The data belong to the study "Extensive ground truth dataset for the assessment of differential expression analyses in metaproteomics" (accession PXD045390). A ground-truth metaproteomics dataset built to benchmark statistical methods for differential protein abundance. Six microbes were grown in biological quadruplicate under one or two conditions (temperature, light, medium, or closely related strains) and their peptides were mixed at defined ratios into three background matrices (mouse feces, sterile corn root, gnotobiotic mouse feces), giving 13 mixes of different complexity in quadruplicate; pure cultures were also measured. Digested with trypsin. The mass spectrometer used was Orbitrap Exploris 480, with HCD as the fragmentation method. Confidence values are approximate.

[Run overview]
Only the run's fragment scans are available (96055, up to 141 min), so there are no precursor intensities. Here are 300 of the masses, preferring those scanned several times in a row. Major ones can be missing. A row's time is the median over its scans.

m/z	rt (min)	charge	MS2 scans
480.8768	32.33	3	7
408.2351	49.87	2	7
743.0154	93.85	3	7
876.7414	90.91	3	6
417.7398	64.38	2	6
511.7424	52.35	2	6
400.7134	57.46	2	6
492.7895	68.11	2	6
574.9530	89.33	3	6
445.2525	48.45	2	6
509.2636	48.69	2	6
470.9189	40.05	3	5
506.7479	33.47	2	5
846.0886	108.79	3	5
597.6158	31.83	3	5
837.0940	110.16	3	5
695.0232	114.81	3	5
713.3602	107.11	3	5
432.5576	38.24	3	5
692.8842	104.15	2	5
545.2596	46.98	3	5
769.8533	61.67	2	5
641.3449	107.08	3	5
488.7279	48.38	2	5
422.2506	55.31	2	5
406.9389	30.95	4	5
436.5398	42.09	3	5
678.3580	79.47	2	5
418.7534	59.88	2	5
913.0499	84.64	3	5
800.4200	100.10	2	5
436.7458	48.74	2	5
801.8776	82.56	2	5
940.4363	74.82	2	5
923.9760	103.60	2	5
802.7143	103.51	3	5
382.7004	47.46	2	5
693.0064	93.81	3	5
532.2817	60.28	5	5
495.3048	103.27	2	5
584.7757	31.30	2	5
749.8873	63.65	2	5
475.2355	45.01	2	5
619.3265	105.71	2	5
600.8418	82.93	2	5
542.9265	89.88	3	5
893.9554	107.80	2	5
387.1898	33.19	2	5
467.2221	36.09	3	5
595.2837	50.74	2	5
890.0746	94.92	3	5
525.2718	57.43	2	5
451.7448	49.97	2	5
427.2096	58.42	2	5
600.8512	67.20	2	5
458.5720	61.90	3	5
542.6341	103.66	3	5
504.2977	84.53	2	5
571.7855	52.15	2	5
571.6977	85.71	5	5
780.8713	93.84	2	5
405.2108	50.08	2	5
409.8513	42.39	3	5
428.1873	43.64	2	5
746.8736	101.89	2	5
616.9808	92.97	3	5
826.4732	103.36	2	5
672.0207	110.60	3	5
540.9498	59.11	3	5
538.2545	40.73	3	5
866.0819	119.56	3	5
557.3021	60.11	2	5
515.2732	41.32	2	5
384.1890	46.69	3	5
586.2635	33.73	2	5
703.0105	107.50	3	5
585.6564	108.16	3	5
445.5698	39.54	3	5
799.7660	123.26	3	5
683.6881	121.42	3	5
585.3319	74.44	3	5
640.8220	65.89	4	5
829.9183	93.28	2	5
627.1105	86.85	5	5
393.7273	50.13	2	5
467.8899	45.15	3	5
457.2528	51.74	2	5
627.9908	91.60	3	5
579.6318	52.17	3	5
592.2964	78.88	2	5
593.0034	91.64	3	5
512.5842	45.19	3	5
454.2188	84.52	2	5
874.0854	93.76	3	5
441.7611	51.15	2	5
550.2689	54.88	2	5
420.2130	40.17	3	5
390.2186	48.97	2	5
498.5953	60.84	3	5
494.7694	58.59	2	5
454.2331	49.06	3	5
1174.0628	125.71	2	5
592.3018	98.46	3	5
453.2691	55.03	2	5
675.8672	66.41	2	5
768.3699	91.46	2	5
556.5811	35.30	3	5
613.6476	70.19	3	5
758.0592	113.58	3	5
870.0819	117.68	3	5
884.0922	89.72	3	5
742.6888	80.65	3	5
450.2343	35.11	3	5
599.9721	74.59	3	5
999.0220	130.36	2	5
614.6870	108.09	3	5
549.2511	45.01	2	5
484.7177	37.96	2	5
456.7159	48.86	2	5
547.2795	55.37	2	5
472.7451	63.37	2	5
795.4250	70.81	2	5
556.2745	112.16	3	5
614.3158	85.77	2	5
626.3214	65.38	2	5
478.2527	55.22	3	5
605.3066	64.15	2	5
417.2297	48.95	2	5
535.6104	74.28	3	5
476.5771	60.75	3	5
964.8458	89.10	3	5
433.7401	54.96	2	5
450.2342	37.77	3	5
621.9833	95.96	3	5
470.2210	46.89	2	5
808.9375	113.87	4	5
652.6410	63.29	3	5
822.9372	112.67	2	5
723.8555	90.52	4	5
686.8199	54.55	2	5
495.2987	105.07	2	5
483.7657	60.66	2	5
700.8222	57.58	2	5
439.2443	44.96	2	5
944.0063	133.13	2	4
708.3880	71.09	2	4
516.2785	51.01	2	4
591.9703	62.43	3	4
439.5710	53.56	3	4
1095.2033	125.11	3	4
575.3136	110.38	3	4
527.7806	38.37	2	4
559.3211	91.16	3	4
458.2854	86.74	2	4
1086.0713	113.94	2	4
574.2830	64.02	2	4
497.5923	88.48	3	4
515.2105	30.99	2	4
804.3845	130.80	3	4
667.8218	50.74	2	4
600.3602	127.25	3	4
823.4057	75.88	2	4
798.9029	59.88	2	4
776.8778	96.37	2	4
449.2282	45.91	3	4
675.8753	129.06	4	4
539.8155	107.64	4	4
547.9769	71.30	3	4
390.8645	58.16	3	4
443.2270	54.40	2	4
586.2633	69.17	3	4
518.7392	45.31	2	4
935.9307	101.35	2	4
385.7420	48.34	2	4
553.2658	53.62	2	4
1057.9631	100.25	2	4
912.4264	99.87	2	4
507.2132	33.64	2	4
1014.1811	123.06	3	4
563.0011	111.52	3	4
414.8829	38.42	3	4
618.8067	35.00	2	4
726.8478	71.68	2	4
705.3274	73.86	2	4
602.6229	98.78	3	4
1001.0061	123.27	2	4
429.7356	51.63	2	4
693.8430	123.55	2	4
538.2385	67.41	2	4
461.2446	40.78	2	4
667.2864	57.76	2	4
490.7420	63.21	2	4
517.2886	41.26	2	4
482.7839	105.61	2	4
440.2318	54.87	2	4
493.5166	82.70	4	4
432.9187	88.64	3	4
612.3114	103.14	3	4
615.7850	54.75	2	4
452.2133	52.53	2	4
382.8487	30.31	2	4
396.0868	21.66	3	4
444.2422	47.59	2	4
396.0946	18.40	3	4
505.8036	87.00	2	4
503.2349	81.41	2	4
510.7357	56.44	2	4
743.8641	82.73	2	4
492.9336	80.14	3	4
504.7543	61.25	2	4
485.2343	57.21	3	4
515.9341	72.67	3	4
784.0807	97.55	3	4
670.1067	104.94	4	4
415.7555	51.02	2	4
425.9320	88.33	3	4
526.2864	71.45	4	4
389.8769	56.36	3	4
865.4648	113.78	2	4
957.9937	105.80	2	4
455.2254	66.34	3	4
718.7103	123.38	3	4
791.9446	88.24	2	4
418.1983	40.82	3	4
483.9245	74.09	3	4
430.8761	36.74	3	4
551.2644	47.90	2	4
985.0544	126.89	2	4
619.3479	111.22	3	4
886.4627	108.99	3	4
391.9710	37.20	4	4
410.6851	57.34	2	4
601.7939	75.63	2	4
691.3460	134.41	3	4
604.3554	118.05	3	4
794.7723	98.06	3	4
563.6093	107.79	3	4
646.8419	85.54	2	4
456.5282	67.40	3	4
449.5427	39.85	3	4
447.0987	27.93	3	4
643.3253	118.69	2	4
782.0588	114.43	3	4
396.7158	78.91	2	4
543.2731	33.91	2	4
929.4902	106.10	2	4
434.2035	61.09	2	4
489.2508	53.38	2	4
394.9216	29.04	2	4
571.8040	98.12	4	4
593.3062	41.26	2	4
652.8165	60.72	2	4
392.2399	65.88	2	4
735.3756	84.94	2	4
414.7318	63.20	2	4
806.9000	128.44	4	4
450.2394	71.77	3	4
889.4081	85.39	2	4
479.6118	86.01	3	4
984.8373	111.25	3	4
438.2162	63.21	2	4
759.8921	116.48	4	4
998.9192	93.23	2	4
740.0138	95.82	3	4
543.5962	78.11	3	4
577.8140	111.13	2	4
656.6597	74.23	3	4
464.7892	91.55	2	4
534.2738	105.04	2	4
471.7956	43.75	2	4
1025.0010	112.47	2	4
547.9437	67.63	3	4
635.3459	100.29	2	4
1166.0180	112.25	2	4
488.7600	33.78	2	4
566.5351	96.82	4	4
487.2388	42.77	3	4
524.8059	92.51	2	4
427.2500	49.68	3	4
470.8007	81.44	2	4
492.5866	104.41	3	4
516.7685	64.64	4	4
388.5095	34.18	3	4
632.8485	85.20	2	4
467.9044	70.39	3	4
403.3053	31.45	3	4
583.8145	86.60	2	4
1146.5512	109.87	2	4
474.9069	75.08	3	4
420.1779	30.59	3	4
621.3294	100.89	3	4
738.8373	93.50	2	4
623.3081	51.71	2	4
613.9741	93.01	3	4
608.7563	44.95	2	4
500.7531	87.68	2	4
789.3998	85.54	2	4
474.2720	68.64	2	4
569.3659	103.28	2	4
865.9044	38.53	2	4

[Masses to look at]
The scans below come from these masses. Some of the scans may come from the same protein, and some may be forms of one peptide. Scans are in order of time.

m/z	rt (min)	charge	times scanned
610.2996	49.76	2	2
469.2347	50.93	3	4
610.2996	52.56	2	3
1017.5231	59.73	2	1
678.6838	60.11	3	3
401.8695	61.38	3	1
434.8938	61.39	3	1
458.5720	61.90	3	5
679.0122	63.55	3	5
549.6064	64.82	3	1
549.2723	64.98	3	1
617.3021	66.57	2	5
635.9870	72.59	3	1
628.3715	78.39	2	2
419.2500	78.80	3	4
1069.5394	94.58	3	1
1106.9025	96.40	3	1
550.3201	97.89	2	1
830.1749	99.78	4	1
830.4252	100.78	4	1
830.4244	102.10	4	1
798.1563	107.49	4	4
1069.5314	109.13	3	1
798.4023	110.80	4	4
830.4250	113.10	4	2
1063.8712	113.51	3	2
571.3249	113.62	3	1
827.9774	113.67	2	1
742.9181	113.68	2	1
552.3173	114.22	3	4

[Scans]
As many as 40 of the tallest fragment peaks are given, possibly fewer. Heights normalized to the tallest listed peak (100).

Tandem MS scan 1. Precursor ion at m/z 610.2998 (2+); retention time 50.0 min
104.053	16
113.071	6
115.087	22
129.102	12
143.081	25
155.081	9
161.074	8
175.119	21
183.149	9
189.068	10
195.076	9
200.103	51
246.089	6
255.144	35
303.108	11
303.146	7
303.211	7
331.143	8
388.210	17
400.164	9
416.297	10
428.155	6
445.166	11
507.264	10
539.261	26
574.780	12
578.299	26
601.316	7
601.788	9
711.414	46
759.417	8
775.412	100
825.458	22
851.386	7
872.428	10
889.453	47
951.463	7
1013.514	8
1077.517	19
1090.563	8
Leading candidate: AAGMNPM(+15.99)DLKR
ID confidence: high
Alternative assignments: none close
Protein: Chaperonin GroEL 1 (groEL1, Q1MKX4, Rhizobium johnstonii) (or a close relative)
Peaks accounted for: 175.119 [y1], 303.211 [y2], 416.297 [y3], 775.412 [y6], 388.210 [y6^2+], 889.453 [y7], 1077.517 [y9], 539.261 [y9^2+], 574.780 [y10^2+], 143.081 [b2], 200.103 [b3], 331.143 [b4], 711.414 [y6-CH4SO], 825.458 [y7-CH4SO], 872.428 [y7-NH3], 1013.514 [y9-CH4SO], 507.264 [y9-CH4SO^2+], 428.155 [b5-NH3], 115.087 [a2], 303.146 [a4], 578.299 [prec-CH4SO^2+], 601.788 [prec-NH3^2+], 161.074 [int. GM-CO], 189.068 [int. GM], 246.089 [int. MN], 400.164 [int. GMNP], 104.053 [M immonium]

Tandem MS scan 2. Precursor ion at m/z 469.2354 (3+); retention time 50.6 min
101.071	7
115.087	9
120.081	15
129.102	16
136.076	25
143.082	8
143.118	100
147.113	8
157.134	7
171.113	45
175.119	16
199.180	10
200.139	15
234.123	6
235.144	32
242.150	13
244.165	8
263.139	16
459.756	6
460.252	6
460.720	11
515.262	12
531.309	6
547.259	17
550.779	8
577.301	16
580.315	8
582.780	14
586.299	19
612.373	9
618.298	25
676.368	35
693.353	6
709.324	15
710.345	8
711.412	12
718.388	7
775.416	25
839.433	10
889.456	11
Relative to scan 1, this peptide measures about 186.10 Da heavier. Recurring here: that scan's y1, y6 and y7.
Leading candidate: AVAAGM(+15.99)NPM(+15.99)DLKR
ID confidence: fairly high
Alternative assignments: AVASGMNPM(+15.99)DLKR (very low)
Different peptides fit this precursor.
Protein: Chaperonin GroEL 1 (groEL1, Q1MKX4, Rhizobium johnstonii) (or a close relative)
Peaks accounted for (first sequence): 175.119 [y1], 775.416 [y6], 889.456 [y7], 547.259 [y9^2+], 582.780 [y10^2+], 618.298 [y11^2+], 171.113 [b2], 242.150 [b3], 200.139 [y3-NH3^2+], 711.412 [y6-CH4SO], 515.262 [y9-CH4SO^2+], 550.779 [y10-CH4SO^2+], 586.299 [y11-CH4SO^2+], 143.118 [a2], 115.087 [int. AA-CO], 143.082 [int. AA]

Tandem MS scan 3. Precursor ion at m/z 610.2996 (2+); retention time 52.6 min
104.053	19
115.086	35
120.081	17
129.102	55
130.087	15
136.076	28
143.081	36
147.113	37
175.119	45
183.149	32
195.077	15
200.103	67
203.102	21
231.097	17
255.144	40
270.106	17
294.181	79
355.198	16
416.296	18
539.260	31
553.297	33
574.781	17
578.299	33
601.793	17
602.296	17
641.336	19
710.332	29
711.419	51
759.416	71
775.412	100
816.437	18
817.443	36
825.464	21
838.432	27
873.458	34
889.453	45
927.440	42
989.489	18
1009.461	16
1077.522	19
The same precursor as scan 1, but 3 min later. The peaks in common include that scan's b3, y1, y3, y6, y7, y9, y9^2+ and y10^2+.
Leading candidate: AAGMNPM(+15.99)DLKR
ID confidence: fairly high
Alternative assignments: AAGM(+15.99)NPMDLKR (very low)
The doubt is over which residue is modified.
Protein: Chaperonin GroEL 1 (groEL1, Q1MKX4, Rhizobium johnstonii) (or a close relative)
Peaks accounted for (first sequence): 175.119 [y1], 416.296 [y3], 775.412 [y6], 889.453 [y7], 1077.522 [y9], 539.260 [y9^2+], 574.781 [y10^2+], 143.081 [b2], 200.103 [b3], 115.086 [a2], 578.299 [prec-CH4SO^2+], 104.053 [M immonium]

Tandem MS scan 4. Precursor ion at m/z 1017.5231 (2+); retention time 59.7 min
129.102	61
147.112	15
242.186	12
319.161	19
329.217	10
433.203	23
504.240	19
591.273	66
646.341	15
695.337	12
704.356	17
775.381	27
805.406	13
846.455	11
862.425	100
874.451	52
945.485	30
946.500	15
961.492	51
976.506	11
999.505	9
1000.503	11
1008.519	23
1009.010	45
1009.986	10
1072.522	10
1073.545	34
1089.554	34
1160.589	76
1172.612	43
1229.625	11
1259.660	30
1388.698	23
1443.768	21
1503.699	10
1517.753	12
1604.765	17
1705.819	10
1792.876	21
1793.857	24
Leading candidate: KISTSEEVAQVGTISANGDK
ID confidence: high
Alternative assignments: none close
Protein: Chaperonin GroEL 1 (groEL1, Q1MKX4, Rhizobium johnstonii) (or a close relative)
Peaks accounted for: 147.112 [y1], 319.161 [y3], 433.203 [y4], 504.240 [y5], 591.273 [y6], 704.356 [y7], 805.406 [y8], 862.425 [y9], 961.492 [y10], 1089.554 [y11], 1160.589 [y12], 1259.660 [y13], 1388.698 [y14], 1517.753 [y15], 1604.765 [y16], 1705.819 [y17], 242.186 [b2], 329.217 [b3], 646.341 [b6], 775.381 [b7], 874.451 [b8], 945.485 [b9], 1073.545 [b10], 1172.612 [b11], 1229.625 [b12], 1443.768 [b14], 129.102 [y1-H2O], 1072.522 [y11-NH3], 846.455 [a8], 1008.519 [prec-H2O^2+], 1009.010 [prec-NH3^2+]

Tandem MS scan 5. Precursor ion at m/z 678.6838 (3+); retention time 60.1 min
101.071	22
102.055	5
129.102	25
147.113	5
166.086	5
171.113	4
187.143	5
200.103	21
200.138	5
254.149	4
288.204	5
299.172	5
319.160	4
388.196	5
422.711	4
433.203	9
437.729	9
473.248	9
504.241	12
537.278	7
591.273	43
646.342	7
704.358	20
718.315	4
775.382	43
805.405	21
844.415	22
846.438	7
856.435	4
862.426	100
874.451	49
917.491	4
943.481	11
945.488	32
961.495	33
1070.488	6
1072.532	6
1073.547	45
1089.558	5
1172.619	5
The same neutral mass as scan 4, at another charge and at about the same time. Shared peaks include scan 4's y4, y5, y6, y7, y8, y9, y10 and y11.
Leading candidate: KISTSEEVAQVGTISANGDK
ID confidence: high
Alternative assignments: none close
Protein: Chaperonin GroEL 1 (groEL1, Q1MKX4, Rhizobium johnstonii) (or a close relative)
Peaks accounted for: 147.113 [y1], 319.160 [y3], 433.203 [y4], 504.241 [y5], 591.273 [y6], 704.358 [y7], 805.405 [y8], 862.426 [y9], 961.495 [y10], 1089.558 [y11], 646.342 [b6], 775.382 [b7], 388.196 [b7^2+], 874.451 [b8], 437.729 [b8^2+], 945.488 [b9], 473.248 [b9^2+], 1073.547 [b10], 537.278 [b10^2+], 1172.619 [b11], 129.102 [y1-H2O], 844.415 [y9-H2O], 422.711 [y9-H2O^2+], 943.481 [y10-H2O], 1072.532 [y11-NH3], 856.435 [b8-H2O], 917.491 [a9], 171.113 [int. VA], 200.103 [int. AQ], 299.172 [int. VAQ], 101.071 [Q immonium], 102.055 [E immonium]

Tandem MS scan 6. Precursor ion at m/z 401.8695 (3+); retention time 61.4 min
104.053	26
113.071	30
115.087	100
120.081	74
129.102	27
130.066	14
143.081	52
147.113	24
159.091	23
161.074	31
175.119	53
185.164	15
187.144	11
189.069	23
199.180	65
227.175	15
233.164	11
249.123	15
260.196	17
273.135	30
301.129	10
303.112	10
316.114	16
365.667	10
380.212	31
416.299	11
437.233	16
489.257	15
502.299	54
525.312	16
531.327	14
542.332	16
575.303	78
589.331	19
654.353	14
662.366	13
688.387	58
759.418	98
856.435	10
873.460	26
Compared with scan 3, the neutral mass is about 16.00 Da lighter. Recurring here: that scan's b2, y1 and y3. Shifted by that mass: that scan's y6 to 759.418, y7 to 873.460.
Leading candidate: AAGMNPMDLKR
ID confidence: high
Alternative assignments: none close
Protein: Chaperonin GroEL 1 (groEL1, Q1MKX4, Rhizobium johnstonii) (or a close relative)
Peaks accounted for: 175.119 [y1], 416.299 [y3], 531.327 [y4], 662.366 [y5], 759.418 [y6], 380.212 [y6^2+], 873.460 [y7], 437.233 [y7^2+], 143.081 [b2], 856.435 [y7-NH3], 115.087 [a2], 303.112 [int. GMN], 104.053 [M immonium]

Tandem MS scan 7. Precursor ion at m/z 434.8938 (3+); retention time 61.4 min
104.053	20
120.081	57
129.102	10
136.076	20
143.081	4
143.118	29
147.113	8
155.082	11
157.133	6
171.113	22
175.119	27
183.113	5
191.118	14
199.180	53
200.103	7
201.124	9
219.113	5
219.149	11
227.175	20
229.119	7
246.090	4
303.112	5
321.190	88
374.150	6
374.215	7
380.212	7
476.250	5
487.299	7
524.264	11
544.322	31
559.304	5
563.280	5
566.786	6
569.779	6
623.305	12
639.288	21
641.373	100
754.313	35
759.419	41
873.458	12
Against scan 6, the neutral mass is about 99.07 Da heavier. Shared peaks include that scan's y1, y6, y6^2+ and y7.
Leading candidate: VAAGMNPMDLKR
ID confidence: medium
Alternative assignments: none close
Protein: Chaperonin GroEL 1 (groEL1, Q1MKX4, Rhizobium johnstonii) (or a close relative), if the peptide is right
Peaks accounted for: 175.119 [y1], 759.419 [y6], 380.212 [y6^2+], 873.458 [y7], 566.786 [y10^2+], 171.113 [b2], 143.118 [a2], 200.103 [int. AAG], 303.112 [int. GMN], 374.150 [int. AGMN], 104.053 [M immonium]

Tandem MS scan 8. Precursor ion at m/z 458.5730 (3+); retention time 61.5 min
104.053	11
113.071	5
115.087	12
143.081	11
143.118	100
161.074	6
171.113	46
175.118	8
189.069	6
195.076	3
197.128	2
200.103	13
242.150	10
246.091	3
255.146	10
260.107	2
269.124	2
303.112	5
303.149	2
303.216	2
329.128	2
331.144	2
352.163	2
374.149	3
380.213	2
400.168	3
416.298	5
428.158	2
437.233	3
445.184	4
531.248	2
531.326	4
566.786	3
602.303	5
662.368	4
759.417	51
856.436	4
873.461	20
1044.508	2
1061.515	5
Compared with scan 2, the neutral mass is about 31.99 Da lighter. Recurring here: that scan's b2, b3 and y1. Moved by the same mass, divided by the ion's charge: scan 2's y10^2+ to 566.786, y11^2+ to 602.303.
Leading candidate: AVAAGMNPMDLKR
ID confidence: high
Alternative assignments: none close
Protein: Chaperonin GroEL 1 (groEL1, Q1MKX4, Rhizobium johnstonii) (or a close relative)
Peaks accounted for: 175.118 [y1], 303.216 [y2], 416.298 [y3], 531.326 [y4], 662.368 [y5], 759.417 [y6], 380.213 [y6^2+], 873.461 [y7], 437.233 [y7^2+], 1061.515 [y9], 566.786 [y10^2+], 602.303 [y11^2+], 171.113 [b2], 242.150 [b3], 856.436 [y7-NH3], 1044.508 [y9-NH3], 143.118 [a2], 115.087 [int. AA-CO], 143.081 [int. AA], 161.074 [int. GM-CO], 189.069 [int. GM], 200.103 [int. AAG], 246.091 [int. MN], 260.107 [int. AGM], 303.112 [int. GMN], 331.144 [int. AAGM], 374.149 [int. AGMN], 400.168 [int. GMNP], 104.053 [M immonium]

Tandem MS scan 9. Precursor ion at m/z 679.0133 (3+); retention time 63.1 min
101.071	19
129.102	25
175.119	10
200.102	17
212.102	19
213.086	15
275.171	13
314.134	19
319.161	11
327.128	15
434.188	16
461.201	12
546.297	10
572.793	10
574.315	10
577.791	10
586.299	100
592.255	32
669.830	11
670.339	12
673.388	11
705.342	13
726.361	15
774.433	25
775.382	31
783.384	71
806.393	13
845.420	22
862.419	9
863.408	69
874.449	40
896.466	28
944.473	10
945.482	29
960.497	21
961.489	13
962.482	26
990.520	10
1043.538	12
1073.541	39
Compared with scan 4, the neutral mass is about 0.99 Da heavier. Recurring here: that scan's b7, b8, b9, b10 and y3. Shifted by that mass: scan 4's y4 to 434.188, y6 to 592.255, y7 to 705.342, y8 to 806.393, y9 to 863.408.
Leading candidate: KISTSEEVAQVGTISAN(+0.98)GDK
ID confidence: high
Alternative assignments: none close
Protein: Chaperonin GroEL 1 (groEL1, Q1MKX4, Rhizobium johnstonii) (or a close relative)
Peaks accounted for: 319.161 [y3], 434.188 [y4], 592.255 [y6], 705.342 [y7], 806.393 [y8], 863.408 [y9], 962.482 [y10], 775.382 [b7], 874.449 [b8], 945.482 [b9], 1073.541 [b10], 129.102 [y1-H2O], 944.473 [y10-H2O], 101.071 [Q immonium]

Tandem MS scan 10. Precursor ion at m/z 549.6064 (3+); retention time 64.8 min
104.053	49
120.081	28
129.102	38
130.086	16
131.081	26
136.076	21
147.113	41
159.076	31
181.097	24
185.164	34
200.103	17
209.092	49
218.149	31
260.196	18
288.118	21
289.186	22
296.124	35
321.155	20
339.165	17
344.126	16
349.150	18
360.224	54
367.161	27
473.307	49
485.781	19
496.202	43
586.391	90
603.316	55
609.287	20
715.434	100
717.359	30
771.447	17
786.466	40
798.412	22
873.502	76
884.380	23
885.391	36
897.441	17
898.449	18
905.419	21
Leading candidate: EGNKAVAAGMNPMDLK at M+1
ID confidence: fairly high
Alternative assignments: none close
Protein: Chaperonin GroEL 1 (groEL1, Q1MKX4, Rhizobium johnstonii) (or a close relative)
Peaks accounted for: 147.113 [y1], 260.196 [y2], 603.316 [y5], 717.359 [y6], 905.419 [y8], 798.412 [b9], 129.102 [y1-H2O], 130.086 [y1-NH3], 159.076 [a2], 200.103 [int. AAG], 344.126 [int. PMD], 104.053 [M immonium]

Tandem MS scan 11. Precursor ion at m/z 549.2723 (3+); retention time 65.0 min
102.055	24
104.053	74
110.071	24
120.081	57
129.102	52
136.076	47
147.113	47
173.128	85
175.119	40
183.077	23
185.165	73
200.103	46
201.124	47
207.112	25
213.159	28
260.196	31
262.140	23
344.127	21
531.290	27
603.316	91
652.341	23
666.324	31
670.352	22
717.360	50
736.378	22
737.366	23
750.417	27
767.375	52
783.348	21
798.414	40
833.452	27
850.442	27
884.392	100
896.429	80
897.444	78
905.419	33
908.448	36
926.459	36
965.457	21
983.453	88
Leading candidate: EGNKAVAAGMNPMDLK
ID confidence: fairly high
Alternative assignments: none close
Protein: Chaperonin GroEL 1 (groEL1, Q1MKX4, Rhizobium johnstonii) (or a close relative)
Peaks accounted for: 147.113 [y1], 260.196 [y2], 603.316 [y5], 717.360 [y6], 905.419 [y8], 670.352 [b7], 798.414 [b9], 129.102 [y1-H2O], 652.341 [b7-H2O], 102.055 [a1], 200.103 [int. AAG], 344.127 [int. PMD], 104.053 [M immonium]

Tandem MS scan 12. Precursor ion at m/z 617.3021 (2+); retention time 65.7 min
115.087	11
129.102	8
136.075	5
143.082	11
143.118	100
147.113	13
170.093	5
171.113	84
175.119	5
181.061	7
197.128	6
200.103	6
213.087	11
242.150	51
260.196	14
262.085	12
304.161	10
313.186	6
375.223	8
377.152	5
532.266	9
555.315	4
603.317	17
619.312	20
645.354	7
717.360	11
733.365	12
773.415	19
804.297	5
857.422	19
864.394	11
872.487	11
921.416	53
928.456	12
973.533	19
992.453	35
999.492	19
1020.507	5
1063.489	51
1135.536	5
Against scan 2, this peptide measures about 172.09 Da lighter. Shared peaks include that scan's b2 and b3. Shifted by that mass: that scan's y6 to 603.317 (y5 here), y7 to 717.360 (y6 here).
Leading candidate: AVAAGM(+15.99)NPMDLK
ID confidence: medium
Alternative assignments: AVAAGMNPM(+15.99)DLK (very low)
The doubt is over which residue is modified.
Protein: Chaperonin GroEL 1 (groEL1, Q1MKX4, Rhizobium johnstonii) (or a close relative)
Peaks accounted for (first sequence): 147.113 [y1], 260.196 [y2], 375.223 [y3], 603.317 [y5], 717.360 [y6], 864.394 [y7], 921.416 [y8], 992.453 [y9], 1063.489 [y10], 171.113 [b2], 242.150 [b3], 313.186 [b4], 129.102 [y1-H2O], 857.422 [y8-CH4SO], 928.456 [y9-CH4SO], 999.492 [y10-CH4SO], 143.118 [a2], 115.087 [int. AA-CO], 143.082 [int. AA], 200.103 [int. AAG], 262.085 [int. M(+15.99)N]

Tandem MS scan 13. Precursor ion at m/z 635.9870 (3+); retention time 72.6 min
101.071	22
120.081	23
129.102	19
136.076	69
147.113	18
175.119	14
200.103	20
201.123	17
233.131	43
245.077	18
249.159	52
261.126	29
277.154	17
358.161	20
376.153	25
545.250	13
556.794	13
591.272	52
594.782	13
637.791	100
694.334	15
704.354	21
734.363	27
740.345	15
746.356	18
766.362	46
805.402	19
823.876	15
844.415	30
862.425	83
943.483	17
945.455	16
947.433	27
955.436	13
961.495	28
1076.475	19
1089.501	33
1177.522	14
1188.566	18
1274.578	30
Compared with scan 5, this peptide measures about 128.09 Da lighter. Recurring here: that scan's y1, y6, y7, y8, y9 and y10. Moved by the same mass: scan 5's b8 to 746.356 (b7 here), b10 to 945.455 (b9 here).
Leading candidate: ISTSEEVAQVGTISANGDK
ID confidence: fairly high
Alternative assignments: none close
Protein: Chaperonin GroEL 1 (groEL1, Q1MKX4, Rhizobium johnstonii) (or a close relative)
Peaks accounted for: 147.113 [y1], 591.272 [y6], 704.354 [y7], 805.402 [y8], 862.425 [y9], 961.495 [y10], 201.123 [b2], 746.356 [b7], 945.455 [b9], 129.102 [y1-H2O], 844.415 [y9-H2O], 943.483 [y10-H2O], 358.161 [int. EEV], 101.071 [Q immonium]
Probable second peptide in the scan: YLDELPTEGSESGHAFR (3+), giving 175.119 [y1], 277.154 [b2], 947.433 [y9], 1076.475 [y10], 1177.522 [y11], 1274.578 [y12]

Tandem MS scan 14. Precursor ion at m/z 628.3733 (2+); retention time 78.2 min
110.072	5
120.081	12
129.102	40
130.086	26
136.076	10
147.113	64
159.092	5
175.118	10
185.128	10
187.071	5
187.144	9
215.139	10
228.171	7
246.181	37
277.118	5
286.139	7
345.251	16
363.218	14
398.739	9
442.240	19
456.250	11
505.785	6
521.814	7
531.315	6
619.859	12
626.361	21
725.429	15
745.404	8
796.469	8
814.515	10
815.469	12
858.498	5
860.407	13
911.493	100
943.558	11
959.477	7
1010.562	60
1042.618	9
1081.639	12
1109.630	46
Leading candidate: RGIDLAVADVVK
ID confidence: high
Alternative assignments: none close
Protein: Chaperonin GroEL 1 (groEL1, Q1MKX4, Rhizobium johnstonii) (or a close relative)
Peaks accounted for: 147.113 [y1], 246.181 [y2], 345.251 [y3], 531.315 [y5], 1042.618 [y10], 521.814 [y10^2+], 442.240 [b4], 626.361 [b6], 725.429 [b7], 363.218 [b7^2+], 796.469 [b8], 398.739 [b8^2+], 911.493 [b9], 456.250 [b9^2+], 1010.562 [b10], 505.785 [b10^2+], 1109.630 [b11], 129.102 [y1-H2O], 130.086 [y1-NH3], 228.171 [y2-H2O], 1081.639 [a11], 619.859 [prec-NH3^2+], 185.128 [int. LA], 187.071 [int. AD], 286.139 [int. GID]

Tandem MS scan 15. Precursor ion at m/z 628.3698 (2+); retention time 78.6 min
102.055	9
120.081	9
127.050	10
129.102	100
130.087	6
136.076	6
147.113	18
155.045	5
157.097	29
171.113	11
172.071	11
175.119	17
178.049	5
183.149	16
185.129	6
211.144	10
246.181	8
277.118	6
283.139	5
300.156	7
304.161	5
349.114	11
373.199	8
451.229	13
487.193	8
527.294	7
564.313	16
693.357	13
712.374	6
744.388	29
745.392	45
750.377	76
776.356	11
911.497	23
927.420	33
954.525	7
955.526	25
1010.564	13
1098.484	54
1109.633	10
Same precursor as scan 14 and at about the same time. Recurring here: that scan's b9, b10, b11, y1 and y2.
Leading candidate: RGIDLAVADVVK
ID confidence: low
Alternative assignments: RGIDLAVDAVVK (very low)
Different peptides fit this precursor.
Protein: Chaperonin GroEL 1 (groEL1, Q1MKX4, Rhizobium johnstonii) (or a close relative), if the peptide is right
Peaks accounted for (first sequence): 147.113 [y1], 246.181 [y2], 911.497 [b9], 1010.564 [b10], 1109.633 [b11], 129.102 [y1-H2O], 130.087 [y1-NH3]

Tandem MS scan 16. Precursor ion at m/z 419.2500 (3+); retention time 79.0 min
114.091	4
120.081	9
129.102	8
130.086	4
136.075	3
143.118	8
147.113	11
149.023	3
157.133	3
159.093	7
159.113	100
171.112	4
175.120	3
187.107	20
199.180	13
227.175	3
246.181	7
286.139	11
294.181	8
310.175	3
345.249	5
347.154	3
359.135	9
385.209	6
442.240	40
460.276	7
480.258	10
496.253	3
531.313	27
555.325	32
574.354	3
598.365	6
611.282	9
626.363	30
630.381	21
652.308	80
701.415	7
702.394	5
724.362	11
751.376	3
Same neutral mass as scan 14, at another charge. Recurring here: that scan's b4, b6, y1, y2, y3 and y5.
Leading candidate: RGIDLAVADVVK
ID confidence: fairly high
Alternative assignments: none close
Protein: Chaperonin GroEL 1 (groEL1, Q1MKX4, Rhizobium johnstonii) (or a close relative)
Peaks accounted for: 147.113 [y1], 246.181 [y2], 345.249 [y3], 460.276 [y4], 531.313 [y5], 630.381 [y6], 701.415 [y7], 442.240 [b4], 555.325 [b5], 626.363 [b6], 129.102 [y1-H2O], 130.086 [y1-NH3], 598.365 [a6], 286.139 [int. GID], 385.209 [int. VADV]

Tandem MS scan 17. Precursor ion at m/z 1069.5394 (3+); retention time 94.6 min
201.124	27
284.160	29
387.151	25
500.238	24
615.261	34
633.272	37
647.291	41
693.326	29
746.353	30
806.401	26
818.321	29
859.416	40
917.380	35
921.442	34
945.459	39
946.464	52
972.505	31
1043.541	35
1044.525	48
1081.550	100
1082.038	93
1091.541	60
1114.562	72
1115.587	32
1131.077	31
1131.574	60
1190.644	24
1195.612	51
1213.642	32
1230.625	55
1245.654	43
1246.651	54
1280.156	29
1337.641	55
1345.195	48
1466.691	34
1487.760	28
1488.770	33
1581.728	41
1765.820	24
Leading candidate: ISTSEEVAQVGTISANGDKQVGLDIAEAM(+15.99)QK at M+1
ID confidence: fairly high
Alternative assignments: ISTSEEVAQVGTISAN(+0.98)GDKQVGLDIAEAM(+15.99)QK (very low)
The extra dalton could be deamidation or an isotope peak.
Protein: Chaperonin GroEL 1 (groEL1, Q1MKX4, Rhizobium johnstonii) (or a close relative)
Peaks accounted for (first sequence): 693.326 [y6], 806.401 [y7], 921.442 [y8], 1091.541 [y10], 1081.550 [y21^2+], 1131.077 [y22^2+], 1230.625 [y24^2+], 1280.156 [y25^2+], 201.124 [b2], 647.291 [b6], 746.353 [b7], 945.459 [b9], 1044.525 [b10], 284.160 [b3-H2O], 500.238 [b5-H2O], 946.464 [b9 M+1], 1131.574 [y22^2+ M+1]

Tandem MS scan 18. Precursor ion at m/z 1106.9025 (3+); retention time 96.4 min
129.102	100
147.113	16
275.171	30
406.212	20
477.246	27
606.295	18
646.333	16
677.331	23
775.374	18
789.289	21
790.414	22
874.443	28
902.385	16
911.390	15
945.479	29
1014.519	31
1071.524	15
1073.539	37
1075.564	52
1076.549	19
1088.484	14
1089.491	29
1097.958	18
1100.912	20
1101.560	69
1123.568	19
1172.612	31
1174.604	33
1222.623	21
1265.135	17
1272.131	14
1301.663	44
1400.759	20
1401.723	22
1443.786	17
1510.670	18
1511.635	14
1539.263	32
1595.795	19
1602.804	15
Relative to scan 9, this peptide measures about 1283.67 Da heavier. Shared peaks include that scan's b7, b8, b9 and b10. Moved by the same mass: that scan's y3 to 1602.804 (y15 here).
Leading candidate: KISTSEEVAQVGTISAN(+0.98)GDKQVGLDIAEAMQK
ID confidence: medium
Alternative assignments: KISTSEEVAQVGTISANGDKQVGLDIAEAMQK at M+1 (very low)
The extra dalton could be deamidation or an isotope peak.
Protein: Chaperonin GroEL 1 (groEL1, Q1MKX4, Rhizobium johnstonii) (or a close relative)
Peaks accounted for (first sequence): 147.113 [y1], 275.171 [y2], 406.212 [y3], 477.246 [y4], 606.295 [y5], 677.331 [y6], 790.414 [y7], 1075.564 [y10], 1174.604 [y11], 1602.804 [y15], 1123.568 [y22^2+], 1401.723 [y27^2+], 1539.263 [y30^2+], 1595.795 [y31^2+], 646.333 [b6], 775.374 [b7], 874.443 [b8], 945.479 [b9], 1073.539 [b10], 1172.612 [b11], 1443.786 [b14], 1265.135 [b25^2+], 129.102 [y1-H2O], 1100.912 [prec-H2O^3+]

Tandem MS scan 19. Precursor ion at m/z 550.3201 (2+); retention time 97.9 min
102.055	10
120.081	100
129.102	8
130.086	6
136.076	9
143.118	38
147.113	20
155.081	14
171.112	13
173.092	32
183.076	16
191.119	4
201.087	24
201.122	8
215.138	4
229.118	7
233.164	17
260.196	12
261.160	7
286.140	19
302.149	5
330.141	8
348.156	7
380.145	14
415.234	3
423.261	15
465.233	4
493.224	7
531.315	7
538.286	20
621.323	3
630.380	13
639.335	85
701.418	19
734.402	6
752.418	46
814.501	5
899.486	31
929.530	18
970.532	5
Compared with scan 16, the neutral mass is about 156.10 Da lighter. The peaks in common include that scan's y1, y5, y6 and y7. Moved by the same mass: that scan's b4 to 286.140 (b3 here).
Leading candidate: GIDLAVADVVK
ID confidence: low
Alternative assignments: GIDLAVDAVVK (low)
Different peptides fit this precursor.
Protein: Chaperonin GroEL 1 (groEL1, Q1MKX4, Rhizobium johnstonii) (or a close relative), if the peptide is right
Peaks accounted for (first sequence): 147.113 [y1], 531.315 [y5], 630.380 [y6], 701.418 [y7], 814.501 [y8], 929.530 [y9], 171.112 [b2], 286.140 [b3], 129.102 [y1-H2O], 130.086 [y1-NH3], 143.118 [a2]
Probable second peptide in the scan: EAFLTDYLK (2+), giving 201.087 [b2], 260.196 [y2], 348.156 [b3], 423.261 [y3], 538.286 [y4], 639.335 [y5], 752.418 [y6], 899.486 [y7]

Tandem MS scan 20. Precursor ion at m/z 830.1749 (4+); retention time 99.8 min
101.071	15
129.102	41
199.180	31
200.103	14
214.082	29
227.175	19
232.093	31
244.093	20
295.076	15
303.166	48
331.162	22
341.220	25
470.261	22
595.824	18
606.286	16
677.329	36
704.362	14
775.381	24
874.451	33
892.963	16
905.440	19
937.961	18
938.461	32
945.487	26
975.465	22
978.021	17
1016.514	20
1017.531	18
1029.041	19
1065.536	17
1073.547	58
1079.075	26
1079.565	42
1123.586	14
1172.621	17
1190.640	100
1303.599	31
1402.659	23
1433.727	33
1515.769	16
Compared with scan 4, the neutral mass is about 1283.64 Da heavier. The peaks in common include scan 4's b7, b8, b9, b10 and b11.
Leading candidate: KISTSEEVAQVGTISANGDKQVGLDIAEAMQK
ID confidence: fairly high
Alternative assignments: none close
Protein: Chaperonin GroEL 1 (groEL1, Q1MKX4, Rhizobium johnstonii) (or a close relative)
Peaks accounted for: 606.286 [y5], 677.329 [y6], 905.440 [y8], 937.961 [y18^2+], 775.381 [b7], 874.451 [b8], 945.487 [b9], 1073.547 [b10], 1172.621 [b11], 129.102 [y1-H2O], 101.071 [Q immonium], 938.461 [y18^2+ M+1]

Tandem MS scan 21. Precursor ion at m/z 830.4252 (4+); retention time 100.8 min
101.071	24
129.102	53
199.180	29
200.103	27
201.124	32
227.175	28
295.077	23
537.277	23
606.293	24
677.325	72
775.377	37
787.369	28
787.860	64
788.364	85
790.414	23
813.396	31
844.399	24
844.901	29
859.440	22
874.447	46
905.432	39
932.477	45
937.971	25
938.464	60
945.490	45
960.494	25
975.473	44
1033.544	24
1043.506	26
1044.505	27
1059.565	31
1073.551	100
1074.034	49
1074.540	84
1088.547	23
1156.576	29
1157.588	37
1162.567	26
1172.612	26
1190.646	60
Relative to scan 20, this peptide measures about 1.00 Da heavier. The peaks in common include that scan's b7, b8, b9, b10, b11, y5, y6 and y8. Moved by the same mass, divided by the ion's charge: scan 20's y18^2+ to 938.464.
Leading candidate: KISTSEEVAQVGTISAN(+0.98)GDKQVGLDIAEAMQK
ID confidence: fairly high
Alternative assignments: none close
Protein: Chaperonin GroEL 1 (groEL1, Q1MKX4, Rhizobium johnstonii) (or a close relative)
Peaks accounted for: 606.293 [y5], 677.325 [y6], 790.414 [y7], 905.432 [y8], 859.440 [y16^2+], 938.464 [y18^2+], 1074.034 [y21^2+], 775.377 [b7], 874.447 [b8], 945.490 [b9], 1073.551 [b10], 537.277 [b10^2+], 1172.612 [b11], 129.102 [y1-H2O], 1157.588 [y11-NH3], 101.071 [Q immonium], 1074.540 [y21^2+ M+1]

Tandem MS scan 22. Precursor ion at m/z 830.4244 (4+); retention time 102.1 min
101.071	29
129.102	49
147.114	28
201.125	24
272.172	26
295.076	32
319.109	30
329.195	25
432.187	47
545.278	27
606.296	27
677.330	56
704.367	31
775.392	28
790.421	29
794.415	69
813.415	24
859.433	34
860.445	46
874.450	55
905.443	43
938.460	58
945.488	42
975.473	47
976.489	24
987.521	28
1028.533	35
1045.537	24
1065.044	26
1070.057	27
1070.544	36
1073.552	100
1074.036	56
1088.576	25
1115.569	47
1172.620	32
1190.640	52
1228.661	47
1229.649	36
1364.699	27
The same precursor as scan 21. The peaks in common include scan 21's b11, y5, y6, y7, y8, y16^2+, y18^2+ and y21^2+.
Leading candidate: KISTSEEVAQVGTISAN(+0.98)GDKQVGLDIAEAMQK
ID confidence: medium
Alternative assignments: none close
Protein: Chaperonin GroEL 1 (groEL1, Q1MKX4, Rhizobium johnstonii) (or a close relative), if the peptide is right
Peaks accounted for: 147.114 [y1], 606.296 [y5], 677.330 [y6], 790.421 [y7], 905.443 [y8], 859.433 [y16^2+], 938.460 [y18^2+], 1045.537 [y20^2+], 1074.036 [y21^2+], 775.392 [b7], 874.450 [b8], 945.488 [b9], 1073.552 [b10], 1172.620 [b11], 1229.649 [b12], 129.102 [y1-H2O], 1065.044 [y21-H2O^2+], 201.125 [int. IS], 101.071 [Q immonium]

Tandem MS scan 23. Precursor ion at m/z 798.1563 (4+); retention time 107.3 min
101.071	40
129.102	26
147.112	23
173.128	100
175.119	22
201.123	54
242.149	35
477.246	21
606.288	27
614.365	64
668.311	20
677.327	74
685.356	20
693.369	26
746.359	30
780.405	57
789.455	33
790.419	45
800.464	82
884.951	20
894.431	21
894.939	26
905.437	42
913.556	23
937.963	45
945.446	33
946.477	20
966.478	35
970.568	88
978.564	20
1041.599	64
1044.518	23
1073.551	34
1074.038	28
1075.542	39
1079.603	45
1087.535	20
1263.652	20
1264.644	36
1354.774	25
Compared with scan 20, this peptide measures about 128.07 Da lighter. The peaks in common include scan 20's y5, y6, y8 and y18^2+. Moved by the same mass: scan 20's b8 to 746.359 (b7 here).
Leading candidate: ISTSEEVAQVGTISANGDKQVGLDIAEAMQK
ID confidence: fairly high
Alternative assignments: none close
Protein: Chaperonin GroEL 1 (groEL1, Q1MKX4, Rhizobium johnstonii) (or a close relative)
Peaks accounted for: 147.112 [y1], 477.246 [y4], 606.288 [y5], 677.327 [y6], 790.419 [y7], 905.437 [y8], 1075.542 [y10], 937.963 [y18^2+], 1073.551 [y21^2+], 201.123 [b2], 746.359 [b7], 945.446 [b9], 1044.518 [b10], 129.102 [y1-H2O], 1263.652 [y25-NH3^2+], 173.128 [a2], 101.071 [Q immonium]
Probable second peptide in the scan: QLAELAGISVPTIQR (2+), giving 175.119 [y1], 242.149 [b2], 614.365 [y5], 800.464 [y7], 970.568 [y9], 1041.599 [y10], 1079.603 [b11], 1354.774 [y13]

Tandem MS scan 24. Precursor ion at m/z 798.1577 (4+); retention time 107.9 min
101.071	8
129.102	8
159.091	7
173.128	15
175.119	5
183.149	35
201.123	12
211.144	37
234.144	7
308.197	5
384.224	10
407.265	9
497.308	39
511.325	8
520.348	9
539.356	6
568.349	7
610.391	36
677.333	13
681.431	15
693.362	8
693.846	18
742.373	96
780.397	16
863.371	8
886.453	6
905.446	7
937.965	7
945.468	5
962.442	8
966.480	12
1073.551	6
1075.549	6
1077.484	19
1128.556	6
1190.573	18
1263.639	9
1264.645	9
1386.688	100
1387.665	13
The same precursor as scan 23. Shared peaks include scan 23's b2, y6, y8, y10, y18^2+ and y21^2+.
Leading candidate: ISTSEEVAQVGTISANGDKQVGLDIAEAMQK
ID confidence: low
Alternative assignments: none close
Protein: Chaperonin GroEL 1 (groEL1, Q1MKX4, Rhizobium johnstonii) (or a close relative), if the peptide is right
Peaks accounted for: 677.333 [y6], 905.446 [y8], 1075.549 [y10], 937.965 [y18^2+], 1073.551 [y21^2+], 201.123 [b2], 945.468 [b9], 129.102 [y1-H2O], 1263.639 [y25-NH3^2+], 173.128 [a2], 101.071 [Q immonium]
Probable second peptide in the scan: LPPVLDVEWNAESK (2+), giving 211.144 [b2], 234.144 [y2], 308.197 [b3], 407.265 [b4], 1077.484 [y9], 1190.573 [y10]

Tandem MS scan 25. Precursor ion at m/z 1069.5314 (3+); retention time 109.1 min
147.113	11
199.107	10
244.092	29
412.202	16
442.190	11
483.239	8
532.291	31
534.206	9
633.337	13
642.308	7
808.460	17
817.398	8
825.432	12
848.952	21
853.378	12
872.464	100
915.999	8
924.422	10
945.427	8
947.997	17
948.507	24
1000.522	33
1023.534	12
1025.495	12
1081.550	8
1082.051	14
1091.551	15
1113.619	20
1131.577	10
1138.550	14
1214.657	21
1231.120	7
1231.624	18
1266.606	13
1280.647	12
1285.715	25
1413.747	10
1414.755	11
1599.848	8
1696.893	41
Leading candidate: ISTSEEVAQVGTISAN(+0.98)GDKQVGLDIAEAM(+15.99)QK
ID confidence: low
Alternative assignments: none close
Protein: Chaperonin GroEL 1 (groEL1, Q1MKX4, Rhizobium johnstonii) (or a close relative), if the peptide is right
Peaks accounted for: 147.113 [y1], 1091.551 [y10], 1082.051 [y21^2+], 1131.577 [y22^2+], 1231.120 [y24^2+], 1280.647 [y25^2+], 817.398 [b8], 1231.624 [y24^2+ M+1]

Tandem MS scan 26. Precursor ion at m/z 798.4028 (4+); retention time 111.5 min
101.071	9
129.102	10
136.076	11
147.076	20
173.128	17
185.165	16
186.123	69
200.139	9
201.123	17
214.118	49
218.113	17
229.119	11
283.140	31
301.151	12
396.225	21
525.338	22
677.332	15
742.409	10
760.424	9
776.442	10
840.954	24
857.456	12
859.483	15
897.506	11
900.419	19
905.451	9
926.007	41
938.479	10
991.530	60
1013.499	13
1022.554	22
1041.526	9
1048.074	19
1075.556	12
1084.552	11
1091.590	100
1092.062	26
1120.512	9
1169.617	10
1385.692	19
Leading candidate: ISTSEEVAQVGTISAN(+0.98)GDKQVGLDIAEAMQK
ID confidence: low
Alternative assignments: ISTSEEVAQVGTISANGDKQVGLDIAEAMQK at M+1 (very low)
Protein: Chaperonin GroEL 1 (groEL1, Q1MKX4, Rhizobium johnstonii) (or a close relative), if the peptide is right
Peaks accounted for (first sequence): 677.332 [y6], 905.451 [y8], 1075.556 [y10], 201.123 [b2], 129.102 [y1-H2O], 1385.692 [b14-NH3], 173.128 [a2], 101.071 [Q immonium]

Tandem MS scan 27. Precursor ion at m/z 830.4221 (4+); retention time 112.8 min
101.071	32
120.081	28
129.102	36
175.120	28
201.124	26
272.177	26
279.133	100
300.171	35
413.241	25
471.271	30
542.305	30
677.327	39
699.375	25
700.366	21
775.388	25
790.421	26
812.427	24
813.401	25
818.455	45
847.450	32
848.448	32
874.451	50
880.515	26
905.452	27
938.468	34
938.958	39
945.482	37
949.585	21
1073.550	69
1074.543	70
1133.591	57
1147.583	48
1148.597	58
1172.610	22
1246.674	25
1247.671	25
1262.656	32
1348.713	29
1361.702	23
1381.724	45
The same precursor as scan 21, but 12 min later. The peaks in common include that scan's b8, b9, b10, b11, y6, y7, y8 and y18^2+.
Leading candidate: KISTSEEVAQVGTISAN(+0.98)GDKQVGLDIAEAMQK
ID confidence: medium
Alternative assignments: none close
Protein: Chaperonin GroEL 1 (groEL1, Q1MKX4, Rhizobium johnstonii) (or a close relative), if the peptide is right
Peaks accounted for: 677.327 [y6], 790.421 [y7], 905.452 [y8], 938.468 [y18^2+], 775.388 [b7], 874.451 [b8], 945.482 [b9], 1073.550 [b10], 1172.610 [b11], 129.102 [y1-H2O], 413.241 [b4-NH3], 101.071 [Q immonium]

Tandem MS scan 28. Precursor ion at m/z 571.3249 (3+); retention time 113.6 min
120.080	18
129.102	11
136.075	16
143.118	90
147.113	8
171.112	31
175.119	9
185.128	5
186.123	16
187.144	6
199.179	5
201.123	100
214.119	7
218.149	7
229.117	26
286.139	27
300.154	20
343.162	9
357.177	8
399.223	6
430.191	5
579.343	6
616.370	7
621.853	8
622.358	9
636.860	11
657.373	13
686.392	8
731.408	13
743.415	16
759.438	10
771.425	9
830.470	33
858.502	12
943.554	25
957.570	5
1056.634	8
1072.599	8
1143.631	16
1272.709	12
Leading candidate: GIDLAVADVVK(+57.02)DLQAK
ID confidence: medium
Alternative assignments: GIDLAVADVVKD(+57.02)LQAK (very low)
The doubt is over which residue is modified.
Protein: Chaperonin GroEL 1 (groEL1, Q1MKX4, Rhizobium johnstonii) (or a close relative), if the peptide is right
Peaks accounted for (first sequence): 147.113 [y1], 218.149 [y2], 759.438 [y6], 858.502 [y7], 957.570 [y8], 1072.599 [y9], 1143.631 [y10], 621.853 [y11^2+], 657.373 [y12^2+], 771.425 [y14^2+], 171.112 [b2], 286.139 [b3], 399.223 [b4], 129.102 [y1-H2O], 201.123 [y2-NH3], 622.358 [b7-H2O], 143.118 [a2], 185.128 [int. LA], 229.117 [int. ID], 300.154 [int. DLA], 357.177 [int. DLQ]

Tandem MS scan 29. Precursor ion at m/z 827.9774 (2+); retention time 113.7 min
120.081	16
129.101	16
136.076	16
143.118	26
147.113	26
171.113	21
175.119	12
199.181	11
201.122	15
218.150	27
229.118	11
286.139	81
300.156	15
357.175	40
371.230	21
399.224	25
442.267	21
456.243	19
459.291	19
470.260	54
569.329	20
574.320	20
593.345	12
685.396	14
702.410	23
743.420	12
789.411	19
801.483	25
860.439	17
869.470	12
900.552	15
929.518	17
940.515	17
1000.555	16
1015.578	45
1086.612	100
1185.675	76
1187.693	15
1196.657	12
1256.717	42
Leading candidate: GIDLAVADVVKDLQAK
ID confidence: fairly high
Alternative assignments: none close
Protein: Chaperonin GroEL 1 (groEL1, Q1MKX4, Rhizobium johnstonii) (or a close relative)
Peaks accounted for: 147.113 [y1], 218.150 [y2], 459.291 [y4], 574.320 [y5], 702.410 [y6], 801.483 [y7], 900.552 [y8], 1015.578 [y9], 1086.612 [y10], 1185.675 [y11], 593.345 [y11^2+], 1256.717 [y12], 171.113 [b2], 286.139 [b3], 399.224 [b4], 470.260 [b5], 569.329 [b6], 1196.657 [b12], 129.101 [y1-H2O], 201.122 [y2-NH3], 442.267 [y4-NH3], 143.118 [a2], 371.230 [a4], 229.118 [int. ID], 300.156 [int. DLA], 357.175 [int. DLQ]

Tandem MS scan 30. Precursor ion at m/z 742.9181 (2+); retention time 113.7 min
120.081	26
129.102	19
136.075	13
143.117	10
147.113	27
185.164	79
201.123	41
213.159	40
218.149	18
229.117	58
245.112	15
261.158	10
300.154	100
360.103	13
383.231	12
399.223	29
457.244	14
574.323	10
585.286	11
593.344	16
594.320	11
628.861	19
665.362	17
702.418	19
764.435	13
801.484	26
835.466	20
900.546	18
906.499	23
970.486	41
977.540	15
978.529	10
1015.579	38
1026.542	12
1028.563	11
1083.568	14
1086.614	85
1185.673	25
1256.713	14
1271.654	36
Relative to scan 29, the neutral mass is about 170.12 Da lighter. Recurring here: that scan's y6, y7, y8, y9, y10, y11, y11^2+ and y12. Shifted by that mass: that scan's b12 to 1026.542 (b10 here).
Leading candidate: DLAVADVVKDLQAK
ID confidence: high
Alternative assignments: none close
Protein: Chaperonin GroEL 1 (groEL1, Q1MKX4, Rhizobium johnstonii) (or a close relative)
Peaks accounted for: 147.113 [y1], 218.149 [y2], 574.323 [y5], 702.418 [y6], 801.484 [y7], 900.546 [y8], 1015.579 [y9], 1086.614 [y10], 1185.673 [y11], 593.344 [y11^2+], 1256.713 [y12], 628.861 [y12^2+], 229.117 [b2], 300.154 [b3], 399.223 [b4], 585.286 [b6], 1026.542 [b10], 129.102 [y1-H2O], 201.123 [a2]

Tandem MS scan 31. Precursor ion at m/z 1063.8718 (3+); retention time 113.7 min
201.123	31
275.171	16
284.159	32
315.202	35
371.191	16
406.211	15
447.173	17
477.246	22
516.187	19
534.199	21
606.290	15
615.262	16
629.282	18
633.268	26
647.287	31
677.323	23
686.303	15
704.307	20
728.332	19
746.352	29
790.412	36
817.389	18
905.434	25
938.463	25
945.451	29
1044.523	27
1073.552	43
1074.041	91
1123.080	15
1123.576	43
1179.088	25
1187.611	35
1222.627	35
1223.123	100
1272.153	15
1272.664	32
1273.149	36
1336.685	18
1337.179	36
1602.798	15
The same neutral mass as scan 23, at another charge, but 6 min later. Shared peaks include scan 23's b9, b10, y4, y5, y6, y7, y8 and y21^2+.
Leading candidate: ISTSEEVAQVGTISANGDKQVGLDIAEAMQK
ID confidence: high
Alternative assignments: none close
Protein: Chaperonin GroEL 1 (groEL1, Q1MKX4, Rhizobium johnstonii) (or a close relative)
Peaks accounted for: 275.171 [y2], 406.211 [y3], 477.246 [y4], 606.290 [y5], 677.323 [y6], 790.412 [y7], 905.434 [y8], 1602.798 [y15], 1073.552 [y21^2+], 1123.080 [y22^2+], 1222.627 [y24^2+], 1272.153 [y25^2+], 1336.685 [y26^2+], 201.123 [b2], 647.287 [b6], 746.352 [b7], 817.389 [b8], 945.451 [b9], 1044.523 [b10], 284.159 [b3-H2O], 371.191 [b4-H2O], 629.282 [b6-H2O], 728.332 [b7-H2O], 447.173 [int. TSEE], 1223.123 [y24^2+ M+1], 1272.664 [y25^2+ M+1], 1337.179 [y26^2+ M+1]

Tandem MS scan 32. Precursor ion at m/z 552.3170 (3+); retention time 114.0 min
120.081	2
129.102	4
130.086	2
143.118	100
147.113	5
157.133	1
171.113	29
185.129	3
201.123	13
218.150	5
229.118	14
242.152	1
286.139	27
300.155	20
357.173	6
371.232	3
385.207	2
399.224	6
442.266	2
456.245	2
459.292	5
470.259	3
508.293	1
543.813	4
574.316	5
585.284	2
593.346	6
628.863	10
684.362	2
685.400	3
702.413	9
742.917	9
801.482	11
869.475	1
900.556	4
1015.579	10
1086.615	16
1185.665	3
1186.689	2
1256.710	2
Same neutral mass as scan 29, in a different charge state and at about the same time. Shared peaks include scan 29's y5, y6, y7, y8, y9, y10, y11^2+ and y12.
Leading candidate: GIDLAVADVVKDLQAK
ID confidence: high
Alternative assignments: none close
Protein: Chaperonin GroEL 1 (groEL1, Q1MKX4, Rhizobium johnstonii) (or a close relative)
Peaks accounted for: 147.113 [y1], 218.150 [y2], 459.292 [y4], 574.316 [y5], 702.413 [y6], 801.482 [y7], 900.556 [y8], 1015.579 [y9], 508.293 [y9^2+], 1086.615 [y10], 543.813 [y10^2+], 593.346 [y11^2+], 1256.710 [y12], 628.863 [y12^2+], 685.400 [y13^2+], 742.917 [y14^2+], 171.113 [b2], 286.139 [b3], 399.224 [b4], 470.259 [b5], 129.102 [y1-H2O], 130.086 [y1-NH3], 201.123 [y2-NH3], 442.266 [y4-NH3], 143.118 [a2], 157.133 [int. LA-CO], 185.129 [int. LA], 229.118 [int. ID], 300.155 [int. DLA], 385.207 [int. VADV]

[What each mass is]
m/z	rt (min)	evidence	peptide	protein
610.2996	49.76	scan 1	AAGMNPM(+15.99)DLKR	groEL1 (or a close relative)
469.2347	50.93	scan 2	AVAAGM(+15.99)NPM(+15.99)DLKR	groEL1 (or a close relative)
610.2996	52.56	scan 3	AAGMNPM(+15.99)DLKR (site uncertain)	groEL1 (or a close relative)
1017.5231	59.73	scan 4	KISTSEEVAQVGTISANGDK	groEL1 (or a close relative)
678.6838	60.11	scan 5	KISTSEEVAQVGTISANGDK	groEL1 (or a close relative)
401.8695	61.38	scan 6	AAGMNPMDLKR	groEL1 (or a close relative)
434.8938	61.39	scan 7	VAAGMNPMDLKR (uncertain)	groEL1 (or a close relative), if the peptide is right
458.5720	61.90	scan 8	AVAAGMNPMDLKR	groEL1 (or a close relative)
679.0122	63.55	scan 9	KISTSEEVAQVGTISAN(+0.98)GDK	groEL1 (or a close relative)
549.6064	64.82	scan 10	EGNKAVAAGMNPMDLK at M+1	groEL1 (or a close relative)
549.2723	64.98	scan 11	EGNKAVAAGMNPMDLK	groEL1 (or a close relative)
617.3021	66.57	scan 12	AVAAGM(+15.99)NPMDLK (site uncertain)	groEL1 (or a close relative)
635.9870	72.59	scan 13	ISTSEEVAQVGTISANGDK	groEL1 (or a close relative)
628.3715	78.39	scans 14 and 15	RGIDLAVADVVK	groEL1 (or a close relative)
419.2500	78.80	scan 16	RGIDLAVADVVK	groEL1 (or a close relative)
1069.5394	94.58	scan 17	ISTSEEVAQVGTISANGDKQVGLDIAEAM(+15.99)QK at M+1	groEL1 (or a close relative)
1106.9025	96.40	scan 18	KISTSEEVAQVGTISAN(+0.98)GDKQVGLDIAEAMQK (uncertain)	groEL1 (or a close relative)
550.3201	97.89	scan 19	GIDLAVADVVK (uncertain)	groEL1 (or a close relative), if the peptide is right
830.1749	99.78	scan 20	KISTSEEVAQVGTISANGDKQVGLDIAEAMQK	groEL1 (or a close relative)
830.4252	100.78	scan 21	KISTSEEVAQVGTISAN(+0.98)GDKQVGLDIAEAMQK	groEL1 (or a close relative)
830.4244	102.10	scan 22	KISTSEEVAQVGTISAN(+0.98)GDKQVGLDIAEAMQK (uncertain)	groEL1 (or a close relative), if the peptide is right
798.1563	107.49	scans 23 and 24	ISTSEEVAQVGTISANGDKQVGLDIAEAMQK	groEL1 (or a close relative)
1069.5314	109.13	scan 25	ISTSEEVAQVGTISAN(+0.98)GDKQVGLDIAEAM(+15.99)QK (only a guess)	groEL1 (or a close relative), if the peptide is right
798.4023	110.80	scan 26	ISTSEEVAQVGTISAN(+0.98)GDKQVGLDIAEAMQK (only a guess)	groEL1 (or a close relative), if the peptide is right
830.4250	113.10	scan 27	KISTSEEVAQVGTISAN(+0.98)GDKQVGLDIAEAMQK (uncertain)	groEL1 (or a close relative), if the peptide is right
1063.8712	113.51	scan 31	ISTSEEVAQVGTISANGDKQVGLDIAEAMQK	groEL1 (or a close relative)
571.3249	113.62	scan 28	GIDLAVADVVK(+57.02)DLQAK (uncertain)	groEL1 (or a close relative), if the peptide is right
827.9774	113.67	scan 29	GIDLAVADVVKDLQAK	groEL1 (or a close relative)
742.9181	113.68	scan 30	DLAVADVVKDLQAK	groEL1 (or a close relative)
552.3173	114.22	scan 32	GIDLAVADVVKDLQAK	groEL1 (or a close relative)

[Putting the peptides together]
- Scans 1, 2, 3, 4, 5, 6, 8, 9, 10, 11, 12, 13, 14, 16, 17, 18, 20, 21, 23, 29, 30, 31 and 32: 11 peptides of Chaperonin GroEL 1 (groEL1, Q1MKX4, Rhizobium johnstonii). These scans cover residues 102-134 and 137-168 of its 547 residues. Each could also come from a close relative. Scans 7, 15, 19, 22, 24, 25, 26, 27 and 28 may belong here too.